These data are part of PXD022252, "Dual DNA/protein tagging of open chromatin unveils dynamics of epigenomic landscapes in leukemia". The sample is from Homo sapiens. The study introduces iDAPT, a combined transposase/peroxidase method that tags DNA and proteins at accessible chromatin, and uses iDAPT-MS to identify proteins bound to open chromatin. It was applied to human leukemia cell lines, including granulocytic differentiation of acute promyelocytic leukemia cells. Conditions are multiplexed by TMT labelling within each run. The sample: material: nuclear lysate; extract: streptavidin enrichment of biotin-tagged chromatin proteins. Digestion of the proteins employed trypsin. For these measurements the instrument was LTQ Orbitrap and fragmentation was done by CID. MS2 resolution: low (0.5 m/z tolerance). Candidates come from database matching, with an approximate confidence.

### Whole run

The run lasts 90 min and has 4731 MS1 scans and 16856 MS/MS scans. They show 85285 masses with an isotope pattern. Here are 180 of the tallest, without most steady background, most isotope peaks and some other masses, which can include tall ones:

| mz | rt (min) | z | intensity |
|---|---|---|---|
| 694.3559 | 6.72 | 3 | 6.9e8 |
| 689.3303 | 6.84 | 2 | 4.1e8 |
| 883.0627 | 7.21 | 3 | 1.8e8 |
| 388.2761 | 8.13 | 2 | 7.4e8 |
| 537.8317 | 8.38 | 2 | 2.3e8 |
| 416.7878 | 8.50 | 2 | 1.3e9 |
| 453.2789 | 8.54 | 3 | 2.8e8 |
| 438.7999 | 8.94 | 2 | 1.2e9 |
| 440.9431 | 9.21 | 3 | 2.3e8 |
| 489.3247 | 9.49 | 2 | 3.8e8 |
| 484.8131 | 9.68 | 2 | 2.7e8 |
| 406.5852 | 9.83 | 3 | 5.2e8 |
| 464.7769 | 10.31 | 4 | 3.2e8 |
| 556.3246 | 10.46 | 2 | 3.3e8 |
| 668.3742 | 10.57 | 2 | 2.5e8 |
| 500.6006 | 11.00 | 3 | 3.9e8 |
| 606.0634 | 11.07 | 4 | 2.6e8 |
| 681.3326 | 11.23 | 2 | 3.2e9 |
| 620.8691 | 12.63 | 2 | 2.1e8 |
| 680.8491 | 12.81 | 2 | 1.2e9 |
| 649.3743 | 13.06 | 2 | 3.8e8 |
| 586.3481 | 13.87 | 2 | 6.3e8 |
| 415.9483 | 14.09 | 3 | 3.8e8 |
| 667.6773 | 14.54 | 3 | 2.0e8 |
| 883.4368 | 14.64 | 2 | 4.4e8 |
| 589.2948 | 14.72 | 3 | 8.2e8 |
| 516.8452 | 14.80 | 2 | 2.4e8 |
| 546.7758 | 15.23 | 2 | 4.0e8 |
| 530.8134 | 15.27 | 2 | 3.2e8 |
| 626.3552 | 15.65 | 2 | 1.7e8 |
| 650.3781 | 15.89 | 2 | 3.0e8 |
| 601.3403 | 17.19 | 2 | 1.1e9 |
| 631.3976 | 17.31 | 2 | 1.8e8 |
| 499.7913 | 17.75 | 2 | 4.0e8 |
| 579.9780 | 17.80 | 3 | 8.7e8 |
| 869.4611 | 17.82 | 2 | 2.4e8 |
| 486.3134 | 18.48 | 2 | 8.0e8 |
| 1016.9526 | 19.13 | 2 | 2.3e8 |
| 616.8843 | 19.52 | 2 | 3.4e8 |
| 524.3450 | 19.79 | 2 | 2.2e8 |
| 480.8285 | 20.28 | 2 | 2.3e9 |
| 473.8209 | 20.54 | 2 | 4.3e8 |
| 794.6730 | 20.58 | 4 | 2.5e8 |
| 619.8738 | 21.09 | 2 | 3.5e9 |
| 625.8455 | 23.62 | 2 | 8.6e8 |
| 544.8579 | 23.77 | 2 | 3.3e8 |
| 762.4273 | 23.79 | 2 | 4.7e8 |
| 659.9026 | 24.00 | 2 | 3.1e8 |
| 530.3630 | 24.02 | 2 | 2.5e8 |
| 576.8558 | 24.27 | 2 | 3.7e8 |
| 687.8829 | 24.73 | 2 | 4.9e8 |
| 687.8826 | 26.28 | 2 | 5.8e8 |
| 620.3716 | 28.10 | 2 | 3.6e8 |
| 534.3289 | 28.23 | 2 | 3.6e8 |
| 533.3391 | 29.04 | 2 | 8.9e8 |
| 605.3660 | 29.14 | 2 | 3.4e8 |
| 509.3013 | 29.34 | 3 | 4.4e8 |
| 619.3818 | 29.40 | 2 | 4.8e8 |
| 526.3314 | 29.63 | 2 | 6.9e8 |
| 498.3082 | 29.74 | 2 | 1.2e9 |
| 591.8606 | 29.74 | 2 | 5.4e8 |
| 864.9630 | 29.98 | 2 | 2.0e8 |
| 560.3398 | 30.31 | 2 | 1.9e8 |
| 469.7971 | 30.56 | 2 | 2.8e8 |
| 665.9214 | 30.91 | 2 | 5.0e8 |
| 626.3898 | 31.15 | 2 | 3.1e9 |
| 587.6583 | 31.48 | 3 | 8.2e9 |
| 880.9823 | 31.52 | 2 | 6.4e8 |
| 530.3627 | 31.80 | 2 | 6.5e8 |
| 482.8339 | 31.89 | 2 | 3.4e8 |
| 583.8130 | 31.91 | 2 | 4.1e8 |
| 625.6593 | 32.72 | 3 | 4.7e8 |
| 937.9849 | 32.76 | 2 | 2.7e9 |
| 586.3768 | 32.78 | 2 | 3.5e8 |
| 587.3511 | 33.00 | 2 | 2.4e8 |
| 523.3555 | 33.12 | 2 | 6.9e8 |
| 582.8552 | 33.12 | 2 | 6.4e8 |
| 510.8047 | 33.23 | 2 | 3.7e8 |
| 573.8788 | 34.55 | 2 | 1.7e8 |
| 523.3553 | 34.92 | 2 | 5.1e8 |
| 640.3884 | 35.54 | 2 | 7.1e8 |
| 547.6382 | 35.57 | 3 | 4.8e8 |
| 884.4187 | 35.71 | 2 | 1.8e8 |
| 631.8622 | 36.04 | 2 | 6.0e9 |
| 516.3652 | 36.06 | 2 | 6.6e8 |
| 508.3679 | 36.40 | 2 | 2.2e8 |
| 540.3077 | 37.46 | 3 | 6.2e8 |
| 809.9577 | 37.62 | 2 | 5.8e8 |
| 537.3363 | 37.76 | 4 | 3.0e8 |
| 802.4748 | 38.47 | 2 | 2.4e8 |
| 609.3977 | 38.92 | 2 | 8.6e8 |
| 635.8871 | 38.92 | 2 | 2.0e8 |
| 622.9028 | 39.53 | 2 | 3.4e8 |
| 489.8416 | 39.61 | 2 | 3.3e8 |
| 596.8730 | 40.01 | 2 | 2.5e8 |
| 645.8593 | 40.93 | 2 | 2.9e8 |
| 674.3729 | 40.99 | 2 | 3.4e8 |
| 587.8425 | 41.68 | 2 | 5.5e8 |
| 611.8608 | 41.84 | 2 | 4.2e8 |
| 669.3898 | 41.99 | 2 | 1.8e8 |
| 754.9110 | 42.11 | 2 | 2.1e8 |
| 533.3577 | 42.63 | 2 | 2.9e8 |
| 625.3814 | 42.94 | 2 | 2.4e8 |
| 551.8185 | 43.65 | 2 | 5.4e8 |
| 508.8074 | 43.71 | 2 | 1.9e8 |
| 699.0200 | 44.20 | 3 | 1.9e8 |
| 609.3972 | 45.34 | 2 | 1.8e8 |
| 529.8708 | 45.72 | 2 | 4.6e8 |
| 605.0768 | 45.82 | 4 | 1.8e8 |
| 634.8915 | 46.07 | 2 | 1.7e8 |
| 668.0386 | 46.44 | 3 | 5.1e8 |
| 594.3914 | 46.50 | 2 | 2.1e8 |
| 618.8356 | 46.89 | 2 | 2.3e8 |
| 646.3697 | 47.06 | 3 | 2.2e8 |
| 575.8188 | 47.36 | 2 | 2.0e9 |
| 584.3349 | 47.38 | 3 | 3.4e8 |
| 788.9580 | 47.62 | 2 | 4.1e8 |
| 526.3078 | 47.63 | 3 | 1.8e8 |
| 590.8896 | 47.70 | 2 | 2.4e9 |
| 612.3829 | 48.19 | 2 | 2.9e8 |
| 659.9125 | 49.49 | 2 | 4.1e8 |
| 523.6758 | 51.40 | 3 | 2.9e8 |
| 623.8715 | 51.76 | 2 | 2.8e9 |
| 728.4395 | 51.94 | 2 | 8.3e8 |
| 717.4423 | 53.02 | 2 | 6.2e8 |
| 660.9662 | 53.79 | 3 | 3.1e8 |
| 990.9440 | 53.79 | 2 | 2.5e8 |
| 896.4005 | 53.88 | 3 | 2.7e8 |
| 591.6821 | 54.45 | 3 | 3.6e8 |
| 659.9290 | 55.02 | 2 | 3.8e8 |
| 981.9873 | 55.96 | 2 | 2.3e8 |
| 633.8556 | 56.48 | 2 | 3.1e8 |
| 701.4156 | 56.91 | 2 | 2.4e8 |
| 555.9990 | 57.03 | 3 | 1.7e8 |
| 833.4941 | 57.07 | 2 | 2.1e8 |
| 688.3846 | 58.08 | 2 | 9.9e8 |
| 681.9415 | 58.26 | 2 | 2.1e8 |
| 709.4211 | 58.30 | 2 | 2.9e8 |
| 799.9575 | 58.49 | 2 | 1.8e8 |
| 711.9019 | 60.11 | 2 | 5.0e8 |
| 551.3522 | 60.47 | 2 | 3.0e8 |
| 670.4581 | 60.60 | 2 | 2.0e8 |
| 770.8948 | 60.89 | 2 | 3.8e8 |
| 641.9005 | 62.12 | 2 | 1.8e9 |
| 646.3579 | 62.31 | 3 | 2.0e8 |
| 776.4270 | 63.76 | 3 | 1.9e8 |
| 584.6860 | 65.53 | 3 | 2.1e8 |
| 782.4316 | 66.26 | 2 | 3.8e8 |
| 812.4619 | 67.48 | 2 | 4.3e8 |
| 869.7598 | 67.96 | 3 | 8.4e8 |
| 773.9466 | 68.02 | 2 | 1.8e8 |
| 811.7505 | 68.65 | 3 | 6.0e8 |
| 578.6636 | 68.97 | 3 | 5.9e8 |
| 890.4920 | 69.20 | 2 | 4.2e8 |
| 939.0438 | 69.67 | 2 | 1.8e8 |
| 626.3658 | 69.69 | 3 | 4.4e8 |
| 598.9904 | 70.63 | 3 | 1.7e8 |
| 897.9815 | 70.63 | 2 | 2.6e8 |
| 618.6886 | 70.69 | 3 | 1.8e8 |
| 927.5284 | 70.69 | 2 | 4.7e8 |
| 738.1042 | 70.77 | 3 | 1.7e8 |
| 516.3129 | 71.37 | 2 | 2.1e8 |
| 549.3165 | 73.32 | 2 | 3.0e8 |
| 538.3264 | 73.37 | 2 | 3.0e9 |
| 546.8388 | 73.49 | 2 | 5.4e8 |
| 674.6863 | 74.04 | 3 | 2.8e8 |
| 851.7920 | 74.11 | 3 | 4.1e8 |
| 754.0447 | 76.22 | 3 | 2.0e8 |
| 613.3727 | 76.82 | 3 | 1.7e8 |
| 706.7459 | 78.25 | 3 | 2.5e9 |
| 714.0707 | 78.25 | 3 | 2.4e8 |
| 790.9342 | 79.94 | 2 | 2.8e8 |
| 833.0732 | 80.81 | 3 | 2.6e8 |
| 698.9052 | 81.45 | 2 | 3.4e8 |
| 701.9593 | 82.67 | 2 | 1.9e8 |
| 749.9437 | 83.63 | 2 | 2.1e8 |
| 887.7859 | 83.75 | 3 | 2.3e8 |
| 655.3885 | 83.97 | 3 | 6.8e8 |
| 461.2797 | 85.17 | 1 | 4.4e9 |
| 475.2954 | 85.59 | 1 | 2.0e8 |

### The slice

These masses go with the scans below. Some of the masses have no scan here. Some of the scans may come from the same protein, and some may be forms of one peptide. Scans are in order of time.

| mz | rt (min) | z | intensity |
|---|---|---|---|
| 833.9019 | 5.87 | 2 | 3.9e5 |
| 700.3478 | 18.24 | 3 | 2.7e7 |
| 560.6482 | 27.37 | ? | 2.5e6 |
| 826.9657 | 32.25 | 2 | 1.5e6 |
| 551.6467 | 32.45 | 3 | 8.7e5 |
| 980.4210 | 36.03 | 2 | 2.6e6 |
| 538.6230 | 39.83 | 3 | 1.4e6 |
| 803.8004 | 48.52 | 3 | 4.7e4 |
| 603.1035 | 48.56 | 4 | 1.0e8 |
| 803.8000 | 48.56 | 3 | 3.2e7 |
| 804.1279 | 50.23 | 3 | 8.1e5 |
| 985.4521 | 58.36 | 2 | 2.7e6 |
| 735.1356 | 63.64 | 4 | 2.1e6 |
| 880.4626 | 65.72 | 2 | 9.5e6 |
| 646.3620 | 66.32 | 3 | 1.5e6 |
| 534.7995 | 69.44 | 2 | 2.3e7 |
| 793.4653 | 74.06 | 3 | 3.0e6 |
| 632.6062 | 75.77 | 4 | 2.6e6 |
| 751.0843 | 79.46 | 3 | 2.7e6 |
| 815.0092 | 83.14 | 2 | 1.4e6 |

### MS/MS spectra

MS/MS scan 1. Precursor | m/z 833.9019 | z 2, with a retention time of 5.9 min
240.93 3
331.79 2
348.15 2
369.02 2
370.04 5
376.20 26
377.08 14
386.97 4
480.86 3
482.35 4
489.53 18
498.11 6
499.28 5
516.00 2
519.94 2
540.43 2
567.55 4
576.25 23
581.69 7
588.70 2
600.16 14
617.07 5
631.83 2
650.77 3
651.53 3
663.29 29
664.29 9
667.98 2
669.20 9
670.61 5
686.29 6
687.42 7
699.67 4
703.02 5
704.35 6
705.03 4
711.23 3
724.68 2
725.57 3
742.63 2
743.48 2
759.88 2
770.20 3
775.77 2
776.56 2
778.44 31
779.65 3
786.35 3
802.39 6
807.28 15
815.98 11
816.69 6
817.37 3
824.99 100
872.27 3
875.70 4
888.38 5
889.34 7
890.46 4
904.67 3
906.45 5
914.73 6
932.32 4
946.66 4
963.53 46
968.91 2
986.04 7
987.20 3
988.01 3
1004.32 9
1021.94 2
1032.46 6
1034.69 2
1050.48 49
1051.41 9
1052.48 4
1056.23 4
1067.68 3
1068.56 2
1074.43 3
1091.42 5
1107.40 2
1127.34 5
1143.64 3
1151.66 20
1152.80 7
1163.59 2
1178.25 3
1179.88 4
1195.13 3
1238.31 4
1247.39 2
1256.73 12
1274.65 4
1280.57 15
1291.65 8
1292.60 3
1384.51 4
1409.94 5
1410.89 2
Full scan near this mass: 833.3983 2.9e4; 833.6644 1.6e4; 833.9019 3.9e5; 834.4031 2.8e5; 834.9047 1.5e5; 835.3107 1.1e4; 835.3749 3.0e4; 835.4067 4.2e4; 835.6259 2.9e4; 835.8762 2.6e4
Potential peptides:
1) QEEETSGQDSSLK(+229.16) | almost certain, 99%
Source protein: Protein SCAF11 (SCAF11, Q99590)
Fragment ions: 369.02 [b3-H2O]; 370.04 [b3-NH3]; 376.20 [y1]; 498.11 [b4-H2O]; 576.25 [y3 or y9^2+]; 600.16 [b5-NH3]; 663.29 [y4]; 664.29 [y4 M+1]; 686.29 [b6-H2O]; 704.35 [b6]; 778.44 [y5]; 824.99 [parent-H2O^2+]; 872.27 [b8-NH3]; 888.38 [y6-H2O]; 889.34 [b8]; 890.46 [b8 M+1]; 906.45 [y6]; 963.53 [y7]; 1004.32 [b9]; 1032.46 [y8-H2O]; 1050.48 [y8]; 1051.41 [y8 M+1]; 1074.43 [b10-NH3]; 1091.42 [b10]; 1151.66 [y9]; 1152.80 [y9 M+1]; 1280.57 [y10]; 1291.65 [b12]; 1292.60 [b12 M+1]

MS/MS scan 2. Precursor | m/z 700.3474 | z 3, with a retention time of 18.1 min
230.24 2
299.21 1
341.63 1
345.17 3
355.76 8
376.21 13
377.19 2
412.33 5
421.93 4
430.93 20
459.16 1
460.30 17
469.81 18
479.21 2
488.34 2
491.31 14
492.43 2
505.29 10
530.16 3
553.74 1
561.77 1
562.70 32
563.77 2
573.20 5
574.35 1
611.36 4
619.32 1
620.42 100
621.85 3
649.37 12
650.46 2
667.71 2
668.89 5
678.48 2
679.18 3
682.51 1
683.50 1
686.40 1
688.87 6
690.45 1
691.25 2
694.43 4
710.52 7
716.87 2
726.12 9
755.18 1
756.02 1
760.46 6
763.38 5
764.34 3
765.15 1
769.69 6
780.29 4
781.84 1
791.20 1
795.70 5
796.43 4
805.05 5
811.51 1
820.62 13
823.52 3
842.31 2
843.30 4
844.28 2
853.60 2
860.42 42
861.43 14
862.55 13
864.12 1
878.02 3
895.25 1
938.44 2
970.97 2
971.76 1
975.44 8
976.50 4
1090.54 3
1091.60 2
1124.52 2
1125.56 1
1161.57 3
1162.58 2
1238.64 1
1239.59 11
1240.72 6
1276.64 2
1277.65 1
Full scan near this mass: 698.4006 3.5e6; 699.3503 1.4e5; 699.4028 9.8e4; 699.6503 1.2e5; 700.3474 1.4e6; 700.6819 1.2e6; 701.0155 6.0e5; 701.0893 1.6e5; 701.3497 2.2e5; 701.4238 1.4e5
Potential peptides:
1) (+229.16)-N(+0.98)DIHLDADDPNSADK(+229.16) | almost certain, 99%
Source protein: Protein SCAF11 (SCAF11, Q99590)
Fragment ions: 345.17 [b1]; 355.76 [b4^2+]; 376.21 [y1]; 377.19 [y1 M+1]; 412.33 [b5^2+]; 430.93 [y6^2+]; 460.30 [b2]; 469.81 [b6^2+]; 491.31 [y2]; 492.43 [y2 M+1]; 505.29 [b7^2+]; 562.70 [b8^2+]; 573.20 [b3]; 574.35 [b3 M+1]; 611.36 [b9-H2O^2+]; 620.42 [b9^2+]; 649.37 [y4]; 650.46 [y4 M+1]; 668.89 [b10^2+]; 710.52 [b4]; 726.12 [b11^2+]; 760.46 [b12-H2O^2+]; 763.38 [y5]; 764.34 [y5 M+1]; 805.05 [b13^2+]; 820.62 [y13^2+]; 823.52 [b5]; 860.42 [y6]; 861.43 [y6 M+1]; 878.02 [y14^2+]; 975.44 [y7]; 976.50 [y7 M+1]; 1090.54 [y8]; 1091.60 [y8 M+1]; 1124.52 [b8]; 1125.56 [b8 M+1]; 1161.57 [y9]; 1162.58 [y9 M+1]; 1239.59 [b9]; 1240.72 [b9 M+1]

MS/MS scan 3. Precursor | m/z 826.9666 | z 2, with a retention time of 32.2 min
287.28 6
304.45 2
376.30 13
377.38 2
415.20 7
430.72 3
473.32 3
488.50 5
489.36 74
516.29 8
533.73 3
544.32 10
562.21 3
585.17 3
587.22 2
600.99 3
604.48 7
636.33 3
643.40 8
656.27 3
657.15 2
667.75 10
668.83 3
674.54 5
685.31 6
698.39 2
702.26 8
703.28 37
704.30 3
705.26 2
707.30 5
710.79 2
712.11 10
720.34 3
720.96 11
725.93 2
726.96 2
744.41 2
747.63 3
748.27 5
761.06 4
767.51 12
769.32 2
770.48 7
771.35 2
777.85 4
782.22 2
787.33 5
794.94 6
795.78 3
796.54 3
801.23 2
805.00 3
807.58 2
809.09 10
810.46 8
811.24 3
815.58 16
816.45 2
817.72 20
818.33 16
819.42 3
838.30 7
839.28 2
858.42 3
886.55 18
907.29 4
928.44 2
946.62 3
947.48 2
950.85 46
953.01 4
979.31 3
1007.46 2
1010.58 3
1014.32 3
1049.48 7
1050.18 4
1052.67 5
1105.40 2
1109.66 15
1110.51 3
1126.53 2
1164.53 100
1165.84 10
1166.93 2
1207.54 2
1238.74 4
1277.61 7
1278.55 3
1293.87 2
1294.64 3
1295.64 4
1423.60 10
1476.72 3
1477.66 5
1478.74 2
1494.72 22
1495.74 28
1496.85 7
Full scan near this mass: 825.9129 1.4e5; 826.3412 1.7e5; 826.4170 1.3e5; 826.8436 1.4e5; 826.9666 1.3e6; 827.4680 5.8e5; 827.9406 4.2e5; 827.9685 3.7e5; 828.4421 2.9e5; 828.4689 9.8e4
Potential peptides:
1) (+229.16)-GQEGTLAYDLK(+229.16) | almost certain, 99%
Source protein: GON-4-like protein (GON4L, Q3T8J9)
Fragment ions: 287.28 [b1]; 376.30 [y1]; 377.38 [y1 M+1]; 415.20 [b2]; 489.36 [y2]; 516.29 [a3]; 544.32 [b3]; 604.48 [y3]; 685.31 [b5-NH3]; 702.26 [b5]; 767.51 [y4]; 815.58 [b6]; 816.45 [b6 M+1]; 886.55 [b7]; 1049.48 [b8]; 1052.67 [y7]; 1109.66 [y8]; 1110.51 [y8 M+1]; 1164.53 [b9]; 1238.74 [y9]; 1277.61 [b10]; 1278.55 [b10 M+1]

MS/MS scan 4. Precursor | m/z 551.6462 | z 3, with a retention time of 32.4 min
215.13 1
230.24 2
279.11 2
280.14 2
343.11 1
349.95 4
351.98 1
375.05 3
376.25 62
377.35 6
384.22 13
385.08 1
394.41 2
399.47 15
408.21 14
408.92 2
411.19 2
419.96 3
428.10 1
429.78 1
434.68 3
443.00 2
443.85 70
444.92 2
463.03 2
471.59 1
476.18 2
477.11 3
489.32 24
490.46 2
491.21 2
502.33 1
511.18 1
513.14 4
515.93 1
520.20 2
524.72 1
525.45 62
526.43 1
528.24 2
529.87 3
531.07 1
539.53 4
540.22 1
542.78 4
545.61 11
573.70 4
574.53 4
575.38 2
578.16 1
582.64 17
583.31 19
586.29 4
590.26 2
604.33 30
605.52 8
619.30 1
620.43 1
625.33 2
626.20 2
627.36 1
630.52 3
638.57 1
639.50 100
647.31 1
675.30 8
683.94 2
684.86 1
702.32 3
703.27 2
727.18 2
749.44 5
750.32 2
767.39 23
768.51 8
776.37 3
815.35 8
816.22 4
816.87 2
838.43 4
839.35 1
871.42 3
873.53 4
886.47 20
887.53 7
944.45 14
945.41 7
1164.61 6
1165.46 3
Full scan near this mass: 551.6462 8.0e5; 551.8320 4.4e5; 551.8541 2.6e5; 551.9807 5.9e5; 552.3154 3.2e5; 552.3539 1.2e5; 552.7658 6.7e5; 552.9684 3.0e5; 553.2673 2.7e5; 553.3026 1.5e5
The same neutral mass as scan 3, at another charge and at about the same time. Shared peaks include scan 3's b5, b6, b7, b9, y1, y2, y3 and y4.
Potential peptides:
1) (+229.16)-GQEGTLAYDLK(+229.16) | almost certain, 99%
Source protein: GON-4-like protein (GON4L, Q3T8J9)
Fragment ions: 376.25 [y1]; 377.35 [y1 M+1]; 384.22 [y4^2+]; 399.47 [b6-H2O^2+]; 408.21 [b6^2+]; 434.68 [b7-H2O^2+]; 443.85 [b7^2+]; 489.32 [y2]; 490.46 [y2 M+1]; 525.45 [b8^2+]; 545.61 [parent-H2O^3+]; 573.70 [b9-H2O^2+]; 582.64 [b9^2+]; 586.29 [y3-H2O]; 604.33 [y3]; 605.52 [y3 M+1]; 639.50 [b10^2+]; 675.30 [y10-NH3^2+ or y10-H2O^2+]; 702.32 [b5]; 749.44 [y4-H2O]; 750.32 [y4-H2O M+1]; 767.39 [y4]; 768.51 [y4 M+1]; 815.35 [b6]; 816.22 [b6 M+1]; 838.43 [y5]; 839.35 [y5 M+1]; 886.47 [b7]; 887.53 [b7 M+1]; 1164.61 [b9]; 1165.46 [b9 M+1]

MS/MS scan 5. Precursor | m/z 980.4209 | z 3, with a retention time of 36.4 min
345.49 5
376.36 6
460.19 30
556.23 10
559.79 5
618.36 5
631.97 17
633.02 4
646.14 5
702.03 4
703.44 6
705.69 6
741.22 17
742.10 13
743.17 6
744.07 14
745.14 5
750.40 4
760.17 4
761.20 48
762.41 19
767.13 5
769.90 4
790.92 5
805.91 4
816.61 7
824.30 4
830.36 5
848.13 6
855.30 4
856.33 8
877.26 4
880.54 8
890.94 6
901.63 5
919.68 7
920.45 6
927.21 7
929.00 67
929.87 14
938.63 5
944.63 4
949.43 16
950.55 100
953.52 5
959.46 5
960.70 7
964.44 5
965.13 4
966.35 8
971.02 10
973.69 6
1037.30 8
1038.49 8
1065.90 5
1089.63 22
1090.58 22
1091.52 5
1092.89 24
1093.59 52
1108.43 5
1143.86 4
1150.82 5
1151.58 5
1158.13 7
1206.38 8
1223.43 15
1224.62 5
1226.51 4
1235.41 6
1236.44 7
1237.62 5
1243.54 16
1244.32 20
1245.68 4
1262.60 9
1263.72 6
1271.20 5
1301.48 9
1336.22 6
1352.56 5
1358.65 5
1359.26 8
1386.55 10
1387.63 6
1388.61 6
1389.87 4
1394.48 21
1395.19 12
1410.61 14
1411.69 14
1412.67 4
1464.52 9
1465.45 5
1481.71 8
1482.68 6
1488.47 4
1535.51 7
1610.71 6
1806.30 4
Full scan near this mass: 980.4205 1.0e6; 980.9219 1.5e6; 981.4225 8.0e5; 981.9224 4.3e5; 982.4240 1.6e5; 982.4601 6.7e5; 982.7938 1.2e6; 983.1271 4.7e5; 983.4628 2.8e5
Potential peptides: no peptide assigned

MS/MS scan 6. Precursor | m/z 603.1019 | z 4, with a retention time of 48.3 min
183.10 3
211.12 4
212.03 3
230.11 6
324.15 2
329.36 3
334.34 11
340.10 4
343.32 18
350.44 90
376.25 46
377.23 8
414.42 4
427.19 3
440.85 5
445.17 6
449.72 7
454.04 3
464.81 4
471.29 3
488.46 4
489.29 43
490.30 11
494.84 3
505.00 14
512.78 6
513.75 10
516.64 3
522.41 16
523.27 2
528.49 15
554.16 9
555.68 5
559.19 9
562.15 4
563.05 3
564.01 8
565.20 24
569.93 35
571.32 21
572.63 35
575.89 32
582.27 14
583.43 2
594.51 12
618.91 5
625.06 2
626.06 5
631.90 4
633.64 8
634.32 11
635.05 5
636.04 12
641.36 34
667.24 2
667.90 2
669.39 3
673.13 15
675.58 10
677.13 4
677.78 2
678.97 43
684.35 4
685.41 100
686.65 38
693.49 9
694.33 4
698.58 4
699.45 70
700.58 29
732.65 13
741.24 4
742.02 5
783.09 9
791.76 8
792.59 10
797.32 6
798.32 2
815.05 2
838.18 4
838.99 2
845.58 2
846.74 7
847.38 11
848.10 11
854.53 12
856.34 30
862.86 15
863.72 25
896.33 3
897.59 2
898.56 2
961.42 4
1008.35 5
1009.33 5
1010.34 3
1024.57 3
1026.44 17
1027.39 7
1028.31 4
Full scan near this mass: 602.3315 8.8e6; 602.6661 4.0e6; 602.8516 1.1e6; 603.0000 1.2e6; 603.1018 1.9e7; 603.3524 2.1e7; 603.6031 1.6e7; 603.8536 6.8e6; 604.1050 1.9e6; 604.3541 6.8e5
Potential peptides:
1) (+229.16)-IQTLPNQNQSQTQPLLK(+229.16) | almost certain, 99%
Source protein: Cell division cycle and apoptosis regulator protein 1 (CCAR1, Q8IX12)
Fragment ions: 343.32 [b1]; 350.44 [y4^2+]; 376.25 [y1]; 377.23 [y1 M+1]; 489.29 [y2]; 490.30 [y2 M+1]; 569.93 [b8^2+]; 572.63 [y8^2+]; 634.32 [b9^2+]; 685.41 [b4]; 693.49 [y10^2+]; 699.45 [y4]; 700.58 [y4 M+1]; 783.09 [b12-H2O^2+]; 862.86 [y13^2+]; 1024.57 [b7]

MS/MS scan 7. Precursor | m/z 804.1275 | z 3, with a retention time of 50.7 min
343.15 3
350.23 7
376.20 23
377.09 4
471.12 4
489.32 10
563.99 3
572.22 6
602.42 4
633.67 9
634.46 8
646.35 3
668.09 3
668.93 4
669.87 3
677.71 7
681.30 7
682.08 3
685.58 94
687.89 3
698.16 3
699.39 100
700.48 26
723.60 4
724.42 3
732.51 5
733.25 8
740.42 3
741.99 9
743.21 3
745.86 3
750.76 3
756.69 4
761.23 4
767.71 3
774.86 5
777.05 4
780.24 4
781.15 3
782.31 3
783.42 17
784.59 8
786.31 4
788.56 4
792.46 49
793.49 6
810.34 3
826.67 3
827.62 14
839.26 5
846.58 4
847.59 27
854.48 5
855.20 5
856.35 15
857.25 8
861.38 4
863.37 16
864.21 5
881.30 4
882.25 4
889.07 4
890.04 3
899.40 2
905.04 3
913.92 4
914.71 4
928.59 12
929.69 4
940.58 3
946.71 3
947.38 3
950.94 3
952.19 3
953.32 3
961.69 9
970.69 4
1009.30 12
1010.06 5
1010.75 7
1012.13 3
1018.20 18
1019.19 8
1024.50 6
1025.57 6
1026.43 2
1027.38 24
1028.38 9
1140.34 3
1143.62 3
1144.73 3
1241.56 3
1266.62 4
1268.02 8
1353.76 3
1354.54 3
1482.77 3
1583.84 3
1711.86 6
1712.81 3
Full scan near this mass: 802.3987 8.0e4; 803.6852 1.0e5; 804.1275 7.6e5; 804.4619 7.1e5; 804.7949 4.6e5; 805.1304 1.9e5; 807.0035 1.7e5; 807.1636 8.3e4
Potential peptides:
1) (+229.16)-IQTLPN(+0.98)QNQSQTQPLLK(+229.16) | about even, 40%
2) (+229.16)-IQTLPNQN(+0.98)QSQTQPLLK(+229.16) | less likely, 30%
3) (+229.16)-IQTLPNQ(+0.98)NQSQTQPLLK(+229.16) | less likely, 10%
4) (+229.16)-IQTLPNQNQSQ(+0.98)TQPLLK(+229.16) | less likely, 5%
Source protein: Cell division cycle and apoptosis regulator protein 1 (CCAR1, Q8IX12)
Fragment ions, assuming the first: 343.15 [b1]; 376.20 [y1]; 377.09 [y1 M+1]; 489.32 [y2]; 602.42 [y3]; 685.58 [b4]; 699.39 [y4]; 700.48 [y4 M+1]; 741.99 [b11^2+]; 783.42 [b12-H2O^2+]; 792.46 [b12^2+]; 827.62 [y5]; 847.59 [b13-H2O^2+]; 856.35 [b13^2+]; 863.37 [y13^2+]; 928.59 [y6]; 929.69 [y6 M+1]; 961.69 [b15^2+ or y15-H2O^2+]; 970.69 [y15^2+]; 1009.30 [b16-H2O^2+]; 1018.20 [b16^2+]; 1143.62 [y8]; 1482.77 [b11]; 1583.84 [b12]; 1711.86 [b13]; 1712.81 [b13 M+1]

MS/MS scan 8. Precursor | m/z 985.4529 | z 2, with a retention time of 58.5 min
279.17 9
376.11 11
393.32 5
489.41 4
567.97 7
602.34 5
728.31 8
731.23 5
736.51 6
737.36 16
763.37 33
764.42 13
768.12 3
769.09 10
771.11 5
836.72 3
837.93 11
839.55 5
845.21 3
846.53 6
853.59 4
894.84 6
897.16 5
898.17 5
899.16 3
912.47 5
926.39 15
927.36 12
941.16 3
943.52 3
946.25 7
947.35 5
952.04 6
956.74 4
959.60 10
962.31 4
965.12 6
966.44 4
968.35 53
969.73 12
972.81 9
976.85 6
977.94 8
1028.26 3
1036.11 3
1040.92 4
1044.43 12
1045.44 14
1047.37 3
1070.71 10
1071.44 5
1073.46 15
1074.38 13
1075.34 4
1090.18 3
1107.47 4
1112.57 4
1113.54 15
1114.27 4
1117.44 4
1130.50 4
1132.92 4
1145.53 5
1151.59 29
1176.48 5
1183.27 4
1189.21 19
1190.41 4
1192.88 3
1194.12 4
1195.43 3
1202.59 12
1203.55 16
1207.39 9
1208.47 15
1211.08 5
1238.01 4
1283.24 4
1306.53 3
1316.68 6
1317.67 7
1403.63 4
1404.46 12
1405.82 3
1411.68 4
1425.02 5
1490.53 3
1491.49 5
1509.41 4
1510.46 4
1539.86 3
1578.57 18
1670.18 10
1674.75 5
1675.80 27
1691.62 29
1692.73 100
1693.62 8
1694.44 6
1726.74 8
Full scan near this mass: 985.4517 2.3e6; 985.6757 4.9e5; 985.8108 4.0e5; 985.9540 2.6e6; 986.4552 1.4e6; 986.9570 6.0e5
Potential peptides:
1) (+229.16)-VGDYVYFENSSSNPY | almost certain, 99%
Source protein: Metastasis-associated protein MTA2 (MTA2, O94776) (or a close relative)
Fragment ions: 279.17 [y2]; 376.11 [y3-NH3]; 763.37 [b5]; 764.42 [b5 M+1]; 926.39 [b6]; 1044.43 [y9]; 1073.46 [b7]; 1202.59 [b8]; 1207.39 [y10]; 1306.53 [y11]; 1316.68 [b9]; 1403.63 [b10]; 1490.53 [b11]; 1674.75 [b13-NH3]; 1691.62 [b13]

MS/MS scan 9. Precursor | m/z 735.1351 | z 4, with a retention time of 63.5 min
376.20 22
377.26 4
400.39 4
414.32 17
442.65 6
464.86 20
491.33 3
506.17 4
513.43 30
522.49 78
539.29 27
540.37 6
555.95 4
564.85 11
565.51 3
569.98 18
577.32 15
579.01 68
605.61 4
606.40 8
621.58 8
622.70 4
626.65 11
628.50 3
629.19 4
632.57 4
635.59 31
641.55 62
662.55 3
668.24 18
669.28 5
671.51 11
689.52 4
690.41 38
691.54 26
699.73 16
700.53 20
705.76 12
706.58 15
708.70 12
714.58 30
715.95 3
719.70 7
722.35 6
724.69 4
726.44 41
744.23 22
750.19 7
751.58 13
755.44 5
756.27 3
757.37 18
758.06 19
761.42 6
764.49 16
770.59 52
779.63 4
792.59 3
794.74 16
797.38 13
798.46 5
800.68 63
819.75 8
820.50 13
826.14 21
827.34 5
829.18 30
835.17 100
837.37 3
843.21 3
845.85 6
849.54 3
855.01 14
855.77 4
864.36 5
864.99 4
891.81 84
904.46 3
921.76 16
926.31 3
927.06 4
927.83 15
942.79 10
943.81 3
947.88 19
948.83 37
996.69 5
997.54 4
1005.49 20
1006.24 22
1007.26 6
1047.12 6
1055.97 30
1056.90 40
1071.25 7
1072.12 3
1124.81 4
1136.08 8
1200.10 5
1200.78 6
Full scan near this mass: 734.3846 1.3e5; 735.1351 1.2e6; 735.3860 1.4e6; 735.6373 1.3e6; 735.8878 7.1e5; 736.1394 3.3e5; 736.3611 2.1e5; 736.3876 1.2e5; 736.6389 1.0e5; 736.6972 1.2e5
Potential peptides:
1) (+229.16)-YLALHTDLLEEEARQEEEYK(+229.16) | almost certain, 99%
Source protein: Splicing factor, suppressor of white-apricot homolog (SFSWAP, Q12872)
Fragment ions: 376.20 [y1]; 377.26 [y1 M+1]; 414.32 [b5^2+]; 464.86 [b6^2+]; 506.17 [b2]; 522.49 [b7^2+]; 539.29 [y2]; 540.37 [y2 M+1]; 577.32 [b3]; 579.01 [b8^2+]; 635.59 [b9^2+]; 641.55 [y8^2+]; 668.24 [y3]; 669.28 [y3 M+1]; 671.51 [b15^3+]; 690.41 [b4]; 699.73 [b10^2+]; 714.58 [b16^3+]; 764.49 [b11^2+]; 770.59 [y10^2+]; 797.38 [y4]; 798.46 [y4 M+1]; 800.68 [b18^3+]; 829.18 [b12^2+]; 835.17 [y11^2+]; 855.01 [b19^3+]; 891.81 [y12^2+]; 926.31 [y5]; 942.79 [b14^2+]; 947.88 [y13^2+]; 1005.49 [y14^2+]; 1055.97 [y15^2+]; 1200.10 [b18^2+]

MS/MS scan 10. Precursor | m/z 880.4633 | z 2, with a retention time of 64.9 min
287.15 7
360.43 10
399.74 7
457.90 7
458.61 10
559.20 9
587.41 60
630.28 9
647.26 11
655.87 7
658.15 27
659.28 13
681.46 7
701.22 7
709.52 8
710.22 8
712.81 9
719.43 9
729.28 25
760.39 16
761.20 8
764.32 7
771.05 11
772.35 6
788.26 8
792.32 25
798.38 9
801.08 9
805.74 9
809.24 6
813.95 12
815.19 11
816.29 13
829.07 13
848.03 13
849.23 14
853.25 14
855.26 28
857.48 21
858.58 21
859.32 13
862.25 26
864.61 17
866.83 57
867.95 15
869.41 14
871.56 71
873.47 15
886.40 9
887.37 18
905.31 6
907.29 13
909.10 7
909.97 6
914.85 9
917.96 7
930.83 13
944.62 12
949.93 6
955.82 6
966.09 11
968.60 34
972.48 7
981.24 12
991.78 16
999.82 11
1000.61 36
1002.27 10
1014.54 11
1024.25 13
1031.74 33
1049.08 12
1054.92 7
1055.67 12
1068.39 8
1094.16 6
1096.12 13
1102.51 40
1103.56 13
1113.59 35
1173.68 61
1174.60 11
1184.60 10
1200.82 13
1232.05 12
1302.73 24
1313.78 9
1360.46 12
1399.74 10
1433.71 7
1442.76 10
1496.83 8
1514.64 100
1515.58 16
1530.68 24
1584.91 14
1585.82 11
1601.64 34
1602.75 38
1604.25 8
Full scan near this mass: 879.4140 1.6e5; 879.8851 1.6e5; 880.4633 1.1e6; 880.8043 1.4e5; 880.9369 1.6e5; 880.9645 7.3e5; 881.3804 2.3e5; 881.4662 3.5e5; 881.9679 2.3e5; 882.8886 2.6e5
Potential peptides:
1) (+229.16)-PMEAASAILSQADAR | almost certain, 99%
Source protein: Guanine nucleotide-binding protein-like 3 (GNL3, Q9BVP2)
Fragment ions: 559.20 [a3]; 587.41 [b3 or y12^2+]; 630.28 [a4 or y6-NH3]; 647.26 [y6]; 658.15 [b4]; 659.28 [b4 M+1]; 701.22 [a5]; 729.28 [b5]; 760.39 [y7]; 761.20 [y7 M+1]; 788.26 [a6]; 798.38 [b6-H2O]; 816.29 [b6]; 869.41 [b7-H2O]; 871.56 [parent-H2O^2+]; 873.47 [y8]; 887.37 [b7]; 944.62 [y9]; 972.48 [a8]; 1000.61 [b8]; 1014.54 [y10-NH3]; 1031.74 [y10]; 1102.51 [y11]; 1103.56 [y11 M+1]; 1113.59 [b9]; 1173.68 [y12]; 1174.60 [y12 M+1]; 1200.82 [b10]; 1302.73 [y13]; 1399.74 [b12]; 1433.71 [y14]; 1496.83 [b13-H2O]; 1514.64 [b13]; 1515.58 [b13 M+1]

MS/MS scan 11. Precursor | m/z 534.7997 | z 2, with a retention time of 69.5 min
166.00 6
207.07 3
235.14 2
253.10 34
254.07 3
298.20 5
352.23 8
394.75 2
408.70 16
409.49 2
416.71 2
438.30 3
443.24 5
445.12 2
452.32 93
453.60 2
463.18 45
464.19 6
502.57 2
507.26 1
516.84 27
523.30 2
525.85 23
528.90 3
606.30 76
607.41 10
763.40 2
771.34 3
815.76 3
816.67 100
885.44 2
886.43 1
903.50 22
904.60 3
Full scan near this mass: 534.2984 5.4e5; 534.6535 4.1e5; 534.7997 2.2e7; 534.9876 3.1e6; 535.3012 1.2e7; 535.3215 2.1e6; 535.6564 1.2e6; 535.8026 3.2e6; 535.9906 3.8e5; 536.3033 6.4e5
Potential peptides:
1) (+229.16)-ASFAPISF | more likely than not, 75%
Source protein: Splicing factor, suppressor of white-apricot homolog (SFSWAP, Q12872), if the peptide is right
Fragment ions: 166.00 [y1]; 235.14 [y2-H2O]; 253.10 [y2]; 445.12 [y4-H2O]; 463.18 [y4]; 464.19 [y4 M+1]; 507.26 [a3]; 525.85 [parent-H2O^2+]; 606.30 [b4]; 607.41 [b4 M+1]; 885.44 [b7-H2O]; 903.50 [b7]; 904.60 [b7 M+1]

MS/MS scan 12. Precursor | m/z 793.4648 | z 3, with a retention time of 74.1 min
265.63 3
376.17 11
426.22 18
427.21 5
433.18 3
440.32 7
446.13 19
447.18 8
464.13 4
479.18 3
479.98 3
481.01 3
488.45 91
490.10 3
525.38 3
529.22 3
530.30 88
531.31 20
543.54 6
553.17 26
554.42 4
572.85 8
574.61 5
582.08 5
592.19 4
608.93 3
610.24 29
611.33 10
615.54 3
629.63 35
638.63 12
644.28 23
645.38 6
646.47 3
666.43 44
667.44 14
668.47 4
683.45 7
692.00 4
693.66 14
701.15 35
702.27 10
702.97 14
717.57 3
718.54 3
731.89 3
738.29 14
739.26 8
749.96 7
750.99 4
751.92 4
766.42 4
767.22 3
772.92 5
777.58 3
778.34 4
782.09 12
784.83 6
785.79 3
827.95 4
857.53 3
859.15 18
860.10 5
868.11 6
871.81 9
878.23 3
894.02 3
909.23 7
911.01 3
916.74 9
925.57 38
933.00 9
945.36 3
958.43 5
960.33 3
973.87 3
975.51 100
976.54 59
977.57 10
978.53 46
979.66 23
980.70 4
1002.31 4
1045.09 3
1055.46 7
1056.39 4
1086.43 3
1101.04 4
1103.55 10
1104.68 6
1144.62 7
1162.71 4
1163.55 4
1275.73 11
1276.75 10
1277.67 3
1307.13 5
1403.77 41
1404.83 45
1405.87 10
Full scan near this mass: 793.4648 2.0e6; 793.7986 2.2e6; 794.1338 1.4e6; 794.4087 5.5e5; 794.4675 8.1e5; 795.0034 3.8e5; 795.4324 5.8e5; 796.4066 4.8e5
Potential peptides:
1) (+229.16)-PLLIQPSPSLQPSFNPGK(+229.16) | almost certain, 99%
Source protein: GON-4-like protein (GON4L, Q3T8J9) (or a close relative)
Fragment ions: 265.63 [y3^2+]; 376.17 [y1]; 433.18 [y2]; 440.32 [b2]; 488.45 [y7^2+]; 525.38 [a3]; 530.30 [y3]; 531.31 [y3 M+1]; 553.17 [b3]; 572.85 [b9-H2O^2+]; 608.93 [y9^2+]; 629.63 [b10-H2O^2+]; 638.63 [b10^2+]; 644.28 [y4]; 645.38 [y4 M+1]; 666.43 [b4]; 667.44 [b4 M+1]; 701.15 [y11^2+]; 859.15 [b14-H2O^2+]; 958.43 [y7-NH3]; 975.51 [y7]; 976.54 [y7 M+1]; 978.53 [b7]; 979.66 [b7 M+1]; 1103.55 [y8]; 1104.68 [y8 M+1]; 1144.62 [b9-H2O]; 1162.71 [b9]; 1163.55 [b9 M+1]; 1275.73 [b10]; 1276.75 [b10 M+1]; 1403.77 [b11]; 1404.83 [b11 M+1]

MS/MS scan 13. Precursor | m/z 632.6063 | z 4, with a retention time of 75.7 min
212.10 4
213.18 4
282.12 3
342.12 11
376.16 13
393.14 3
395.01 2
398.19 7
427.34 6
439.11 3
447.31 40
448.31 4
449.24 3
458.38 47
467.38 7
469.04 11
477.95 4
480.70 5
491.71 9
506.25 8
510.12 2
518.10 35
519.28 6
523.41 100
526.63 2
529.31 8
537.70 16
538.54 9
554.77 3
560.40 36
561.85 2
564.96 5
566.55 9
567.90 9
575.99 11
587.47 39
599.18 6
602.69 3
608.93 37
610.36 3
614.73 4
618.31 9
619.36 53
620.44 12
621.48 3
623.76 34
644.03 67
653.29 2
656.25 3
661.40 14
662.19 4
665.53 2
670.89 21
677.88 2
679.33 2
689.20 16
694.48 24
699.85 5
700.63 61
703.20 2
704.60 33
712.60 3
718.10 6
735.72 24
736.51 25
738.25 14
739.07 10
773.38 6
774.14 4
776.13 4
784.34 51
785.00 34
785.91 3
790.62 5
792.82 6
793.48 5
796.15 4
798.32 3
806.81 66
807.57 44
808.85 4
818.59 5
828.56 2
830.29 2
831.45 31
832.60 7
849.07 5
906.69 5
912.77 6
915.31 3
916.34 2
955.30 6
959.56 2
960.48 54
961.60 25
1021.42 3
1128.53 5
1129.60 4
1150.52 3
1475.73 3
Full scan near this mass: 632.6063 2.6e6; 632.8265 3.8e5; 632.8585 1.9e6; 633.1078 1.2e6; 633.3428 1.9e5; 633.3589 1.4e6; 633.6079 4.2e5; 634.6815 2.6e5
Potential peptides: none found

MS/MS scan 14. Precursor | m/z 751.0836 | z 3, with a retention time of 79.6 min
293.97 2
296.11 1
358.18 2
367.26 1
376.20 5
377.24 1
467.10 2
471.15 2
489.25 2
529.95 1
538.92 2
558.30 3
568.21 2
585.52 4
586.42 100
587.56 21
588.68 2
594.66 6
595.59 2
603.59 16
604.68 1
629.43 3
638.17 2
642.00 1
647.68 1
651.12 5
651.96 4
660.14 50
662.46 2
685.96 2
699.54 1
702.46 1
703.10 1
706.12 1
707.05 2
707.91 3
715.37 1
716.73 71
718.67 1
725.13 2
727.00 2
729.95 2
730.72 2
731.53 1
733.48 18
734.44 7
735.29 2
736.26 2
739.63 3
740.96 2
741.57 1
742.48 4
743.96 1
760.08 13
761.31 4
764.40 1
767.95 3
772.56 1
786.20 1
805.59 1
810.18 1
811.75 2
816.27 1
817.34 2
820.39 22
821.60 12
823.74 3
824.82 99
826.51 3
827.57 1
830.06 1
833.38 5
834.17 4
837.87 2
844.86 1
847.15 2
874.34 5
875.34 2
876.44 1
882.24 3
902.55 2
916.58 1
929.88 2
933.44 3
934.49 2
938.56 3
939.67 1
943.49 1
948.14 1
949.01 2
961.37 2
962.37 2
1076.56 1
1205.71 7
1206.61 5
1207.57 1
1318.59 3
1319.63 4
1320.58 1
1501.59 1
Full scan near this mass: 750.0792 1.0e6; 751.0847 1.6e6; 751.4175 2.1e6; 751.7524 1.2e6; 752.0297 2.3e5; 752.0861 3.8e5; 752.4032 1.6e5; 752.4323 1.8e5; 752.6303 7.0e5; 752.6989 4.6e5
Potential peptides:
1) (+229.16)-QLSAMNSDELISFPLK(+229.16) | almost certain, 99%
Source protein: ATPase MORC2 (MORC2, Q9Y6X9)
Fragment ions: 376.20 [y1]; 377.24 [y1 M+1]; 489.25 [y2]; 558.30 [b3]; 586.42 [y3]; 587.56 [y3 M+1]; 603.59 [b9^2+]; 629.43 [b4]; 660.14 [b10^2+]; 716.73 [b11^2+]; 733.48 [y4]; 734.44 [y4 M+1]; 742.48 [b5-H2O]; 760.08 [b12^2+]; 820.39 [y5]; 824.82 [b13-H2O^2+]; 833.38 [b13^2+]; 874.34 [b6]; 875.34 [b6 M+1]; 961.37 [b7]; 962.37 [b7 M+1]; 1205.71 [b9]; 1206.61 [b9 M+1]; 1318.59 [b10]

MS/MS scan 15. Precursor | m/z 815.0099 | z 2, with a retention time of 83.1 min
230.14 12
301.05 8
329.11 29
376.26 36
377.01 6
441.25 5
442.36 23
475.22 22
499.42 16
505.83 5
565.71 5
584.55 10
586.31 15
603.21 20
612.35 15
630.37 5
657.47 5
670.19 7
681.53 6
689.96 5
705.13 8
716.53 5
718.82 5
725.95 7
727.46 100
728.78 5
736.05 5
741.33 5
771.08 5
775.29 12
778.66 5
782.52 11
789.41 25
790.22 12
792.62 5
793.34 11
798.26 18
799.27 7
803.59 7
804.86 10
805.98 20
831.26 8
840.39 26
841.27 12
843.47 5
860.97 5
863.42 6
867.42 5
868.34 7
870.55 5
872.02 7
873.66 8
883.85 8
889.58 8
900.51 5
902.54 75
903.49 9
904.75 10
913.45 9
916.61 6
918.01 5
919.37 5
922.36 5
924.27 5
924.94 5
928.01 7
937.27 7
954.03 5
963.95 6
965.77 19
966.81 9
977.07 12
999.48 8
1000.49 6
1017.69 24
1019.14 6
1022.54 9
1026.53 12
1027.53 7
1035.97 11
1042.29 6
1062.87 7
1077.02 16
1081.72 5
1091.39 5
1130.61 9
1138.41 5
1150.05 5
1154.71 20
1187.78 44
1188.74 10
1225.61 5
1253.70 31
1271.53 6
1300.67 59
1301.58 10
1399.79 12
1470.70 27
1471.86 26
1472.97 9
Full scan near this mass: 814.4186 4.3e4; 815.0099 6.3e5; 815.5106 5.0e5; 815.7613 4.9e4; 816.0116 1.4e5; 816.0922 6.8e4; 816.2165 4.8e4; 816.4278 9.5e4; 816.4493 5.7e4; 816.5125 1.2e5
Potential peptides:
1) (+229.16)-VLGLDLWQVK(+229.16) | almost certain, 99%
Source protein: Calreticulin (CALR, P27797)
Fragment ions: 329.11 [b1]; 376.26 [y1]; 442.36 [b2]; 475.22 [y2]; 499.42 [b3]; 586.31 [y3-NH3]; 603.21 [y3]; 612.35 [b4]; 727.46 [b5]; 789.41 [y4]; 790.22 [y4 M+1]; 805.98 [parent-H2O^2+]; 840.39 [b6]; 841.27 [b6 M+1]; 902.54 [y5]; 903.49 [y5 M+1]; 999.48 [y6-H2O]; 1017.69 [y6]; 1026.53 [b7]; 1027.53 [b7 M+1]; 1130.61 [y7]; 1154.71 [b8]; 1187.78 [y8]; 1188.74 [y8 M+1]; 1253.70 [b9]; 1300.67 [y9]; 1301.58 [y9 M+1]

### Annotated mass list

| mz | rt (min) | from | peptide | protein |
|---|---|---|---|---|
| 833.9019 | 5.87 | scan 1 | QEEETSGQDSSLK(+229.16) | SCAF11 |
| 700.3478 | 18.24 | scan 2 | (+229.16)-N(+0.98)DIHLDADDPNSADK(+229.16) | SCAF11 |
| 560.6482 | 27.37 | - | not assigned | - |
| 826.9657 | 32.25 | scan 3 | (+229.16)-GQEGTLAYDLK(+229.16) | GON4L |
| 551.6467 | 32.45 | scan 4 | (+229.16)-GQEGTLAYDLK(+229.16) | GON4L |
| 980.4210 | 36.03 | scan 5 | not assigned | - |
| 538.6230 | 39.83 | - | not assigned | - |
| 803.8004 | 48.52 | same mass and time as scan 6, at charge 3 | (+229.16)-IQTLPNQNQSQTQPLLK(+229.16) | CCAR1 |
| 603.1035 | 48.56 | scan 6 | (+229.16)-IQTLPNQNQSQTQPLLK(+229.16) | CCAR1 |
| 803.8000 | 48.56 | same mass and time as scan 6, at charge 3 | (+229.16)-IQTLPNQNQSQTQPLLK(+229.16) | CCAR1 |
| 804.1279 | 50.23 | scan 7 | (+229.16)-IQTLPN(+0.98)QNQSQTQPLLK(+229.16) (site uncertain) | CCAR1 |
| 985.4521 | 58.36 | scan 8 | (+229.16)-VGDYVYFENSSSNPY | MTA2 (or a close relative) |
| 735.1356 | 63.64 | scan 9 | (+229.16)-YLALHTDLLEEEARQEEEYK(+229.16) | SFSWAP |
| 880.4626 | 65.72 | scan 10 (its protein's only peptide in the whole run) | (+229.16)-PMEAASAILSQADAR | GNL3 (rests on one peptide) |
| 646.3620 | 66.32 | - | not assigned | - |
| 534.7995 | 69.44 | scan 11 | (+229.16)-ASFAPISF (uncertain) | SFSWAP, if the peptide is right |
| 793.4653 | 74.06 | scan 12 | (+229.16)-PLLIQPSPSLQPSFNPGK(+229.16) | GON4L (or a close relative) |
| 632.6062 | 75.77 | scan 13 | not assigned | - |
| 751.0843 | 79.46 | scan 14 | (+229.16)-QLSAMNSDELISFPLK(+229.16) | MORC2 |
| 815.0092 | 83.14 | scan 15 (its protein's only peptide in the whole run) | (+229.16)-VLGLDLWQVK(+229.16) | CALR (rests on one peptide) |

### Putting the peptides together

- Scans 1 and 2: 2 peptides of Protein SCAF11 (SCAF11, Q99590). These scans cover residues 1001-1015 and 1179-1191 of its 1463 residues.
- Scans 3, 4 and 12: 2 peptides of GON-4-like protein (GON4L, Q3T8J9). These scans cover residues 258-268 and 1003-1020 of its 2241 residues. 1 of the peptides could also come from a close relative.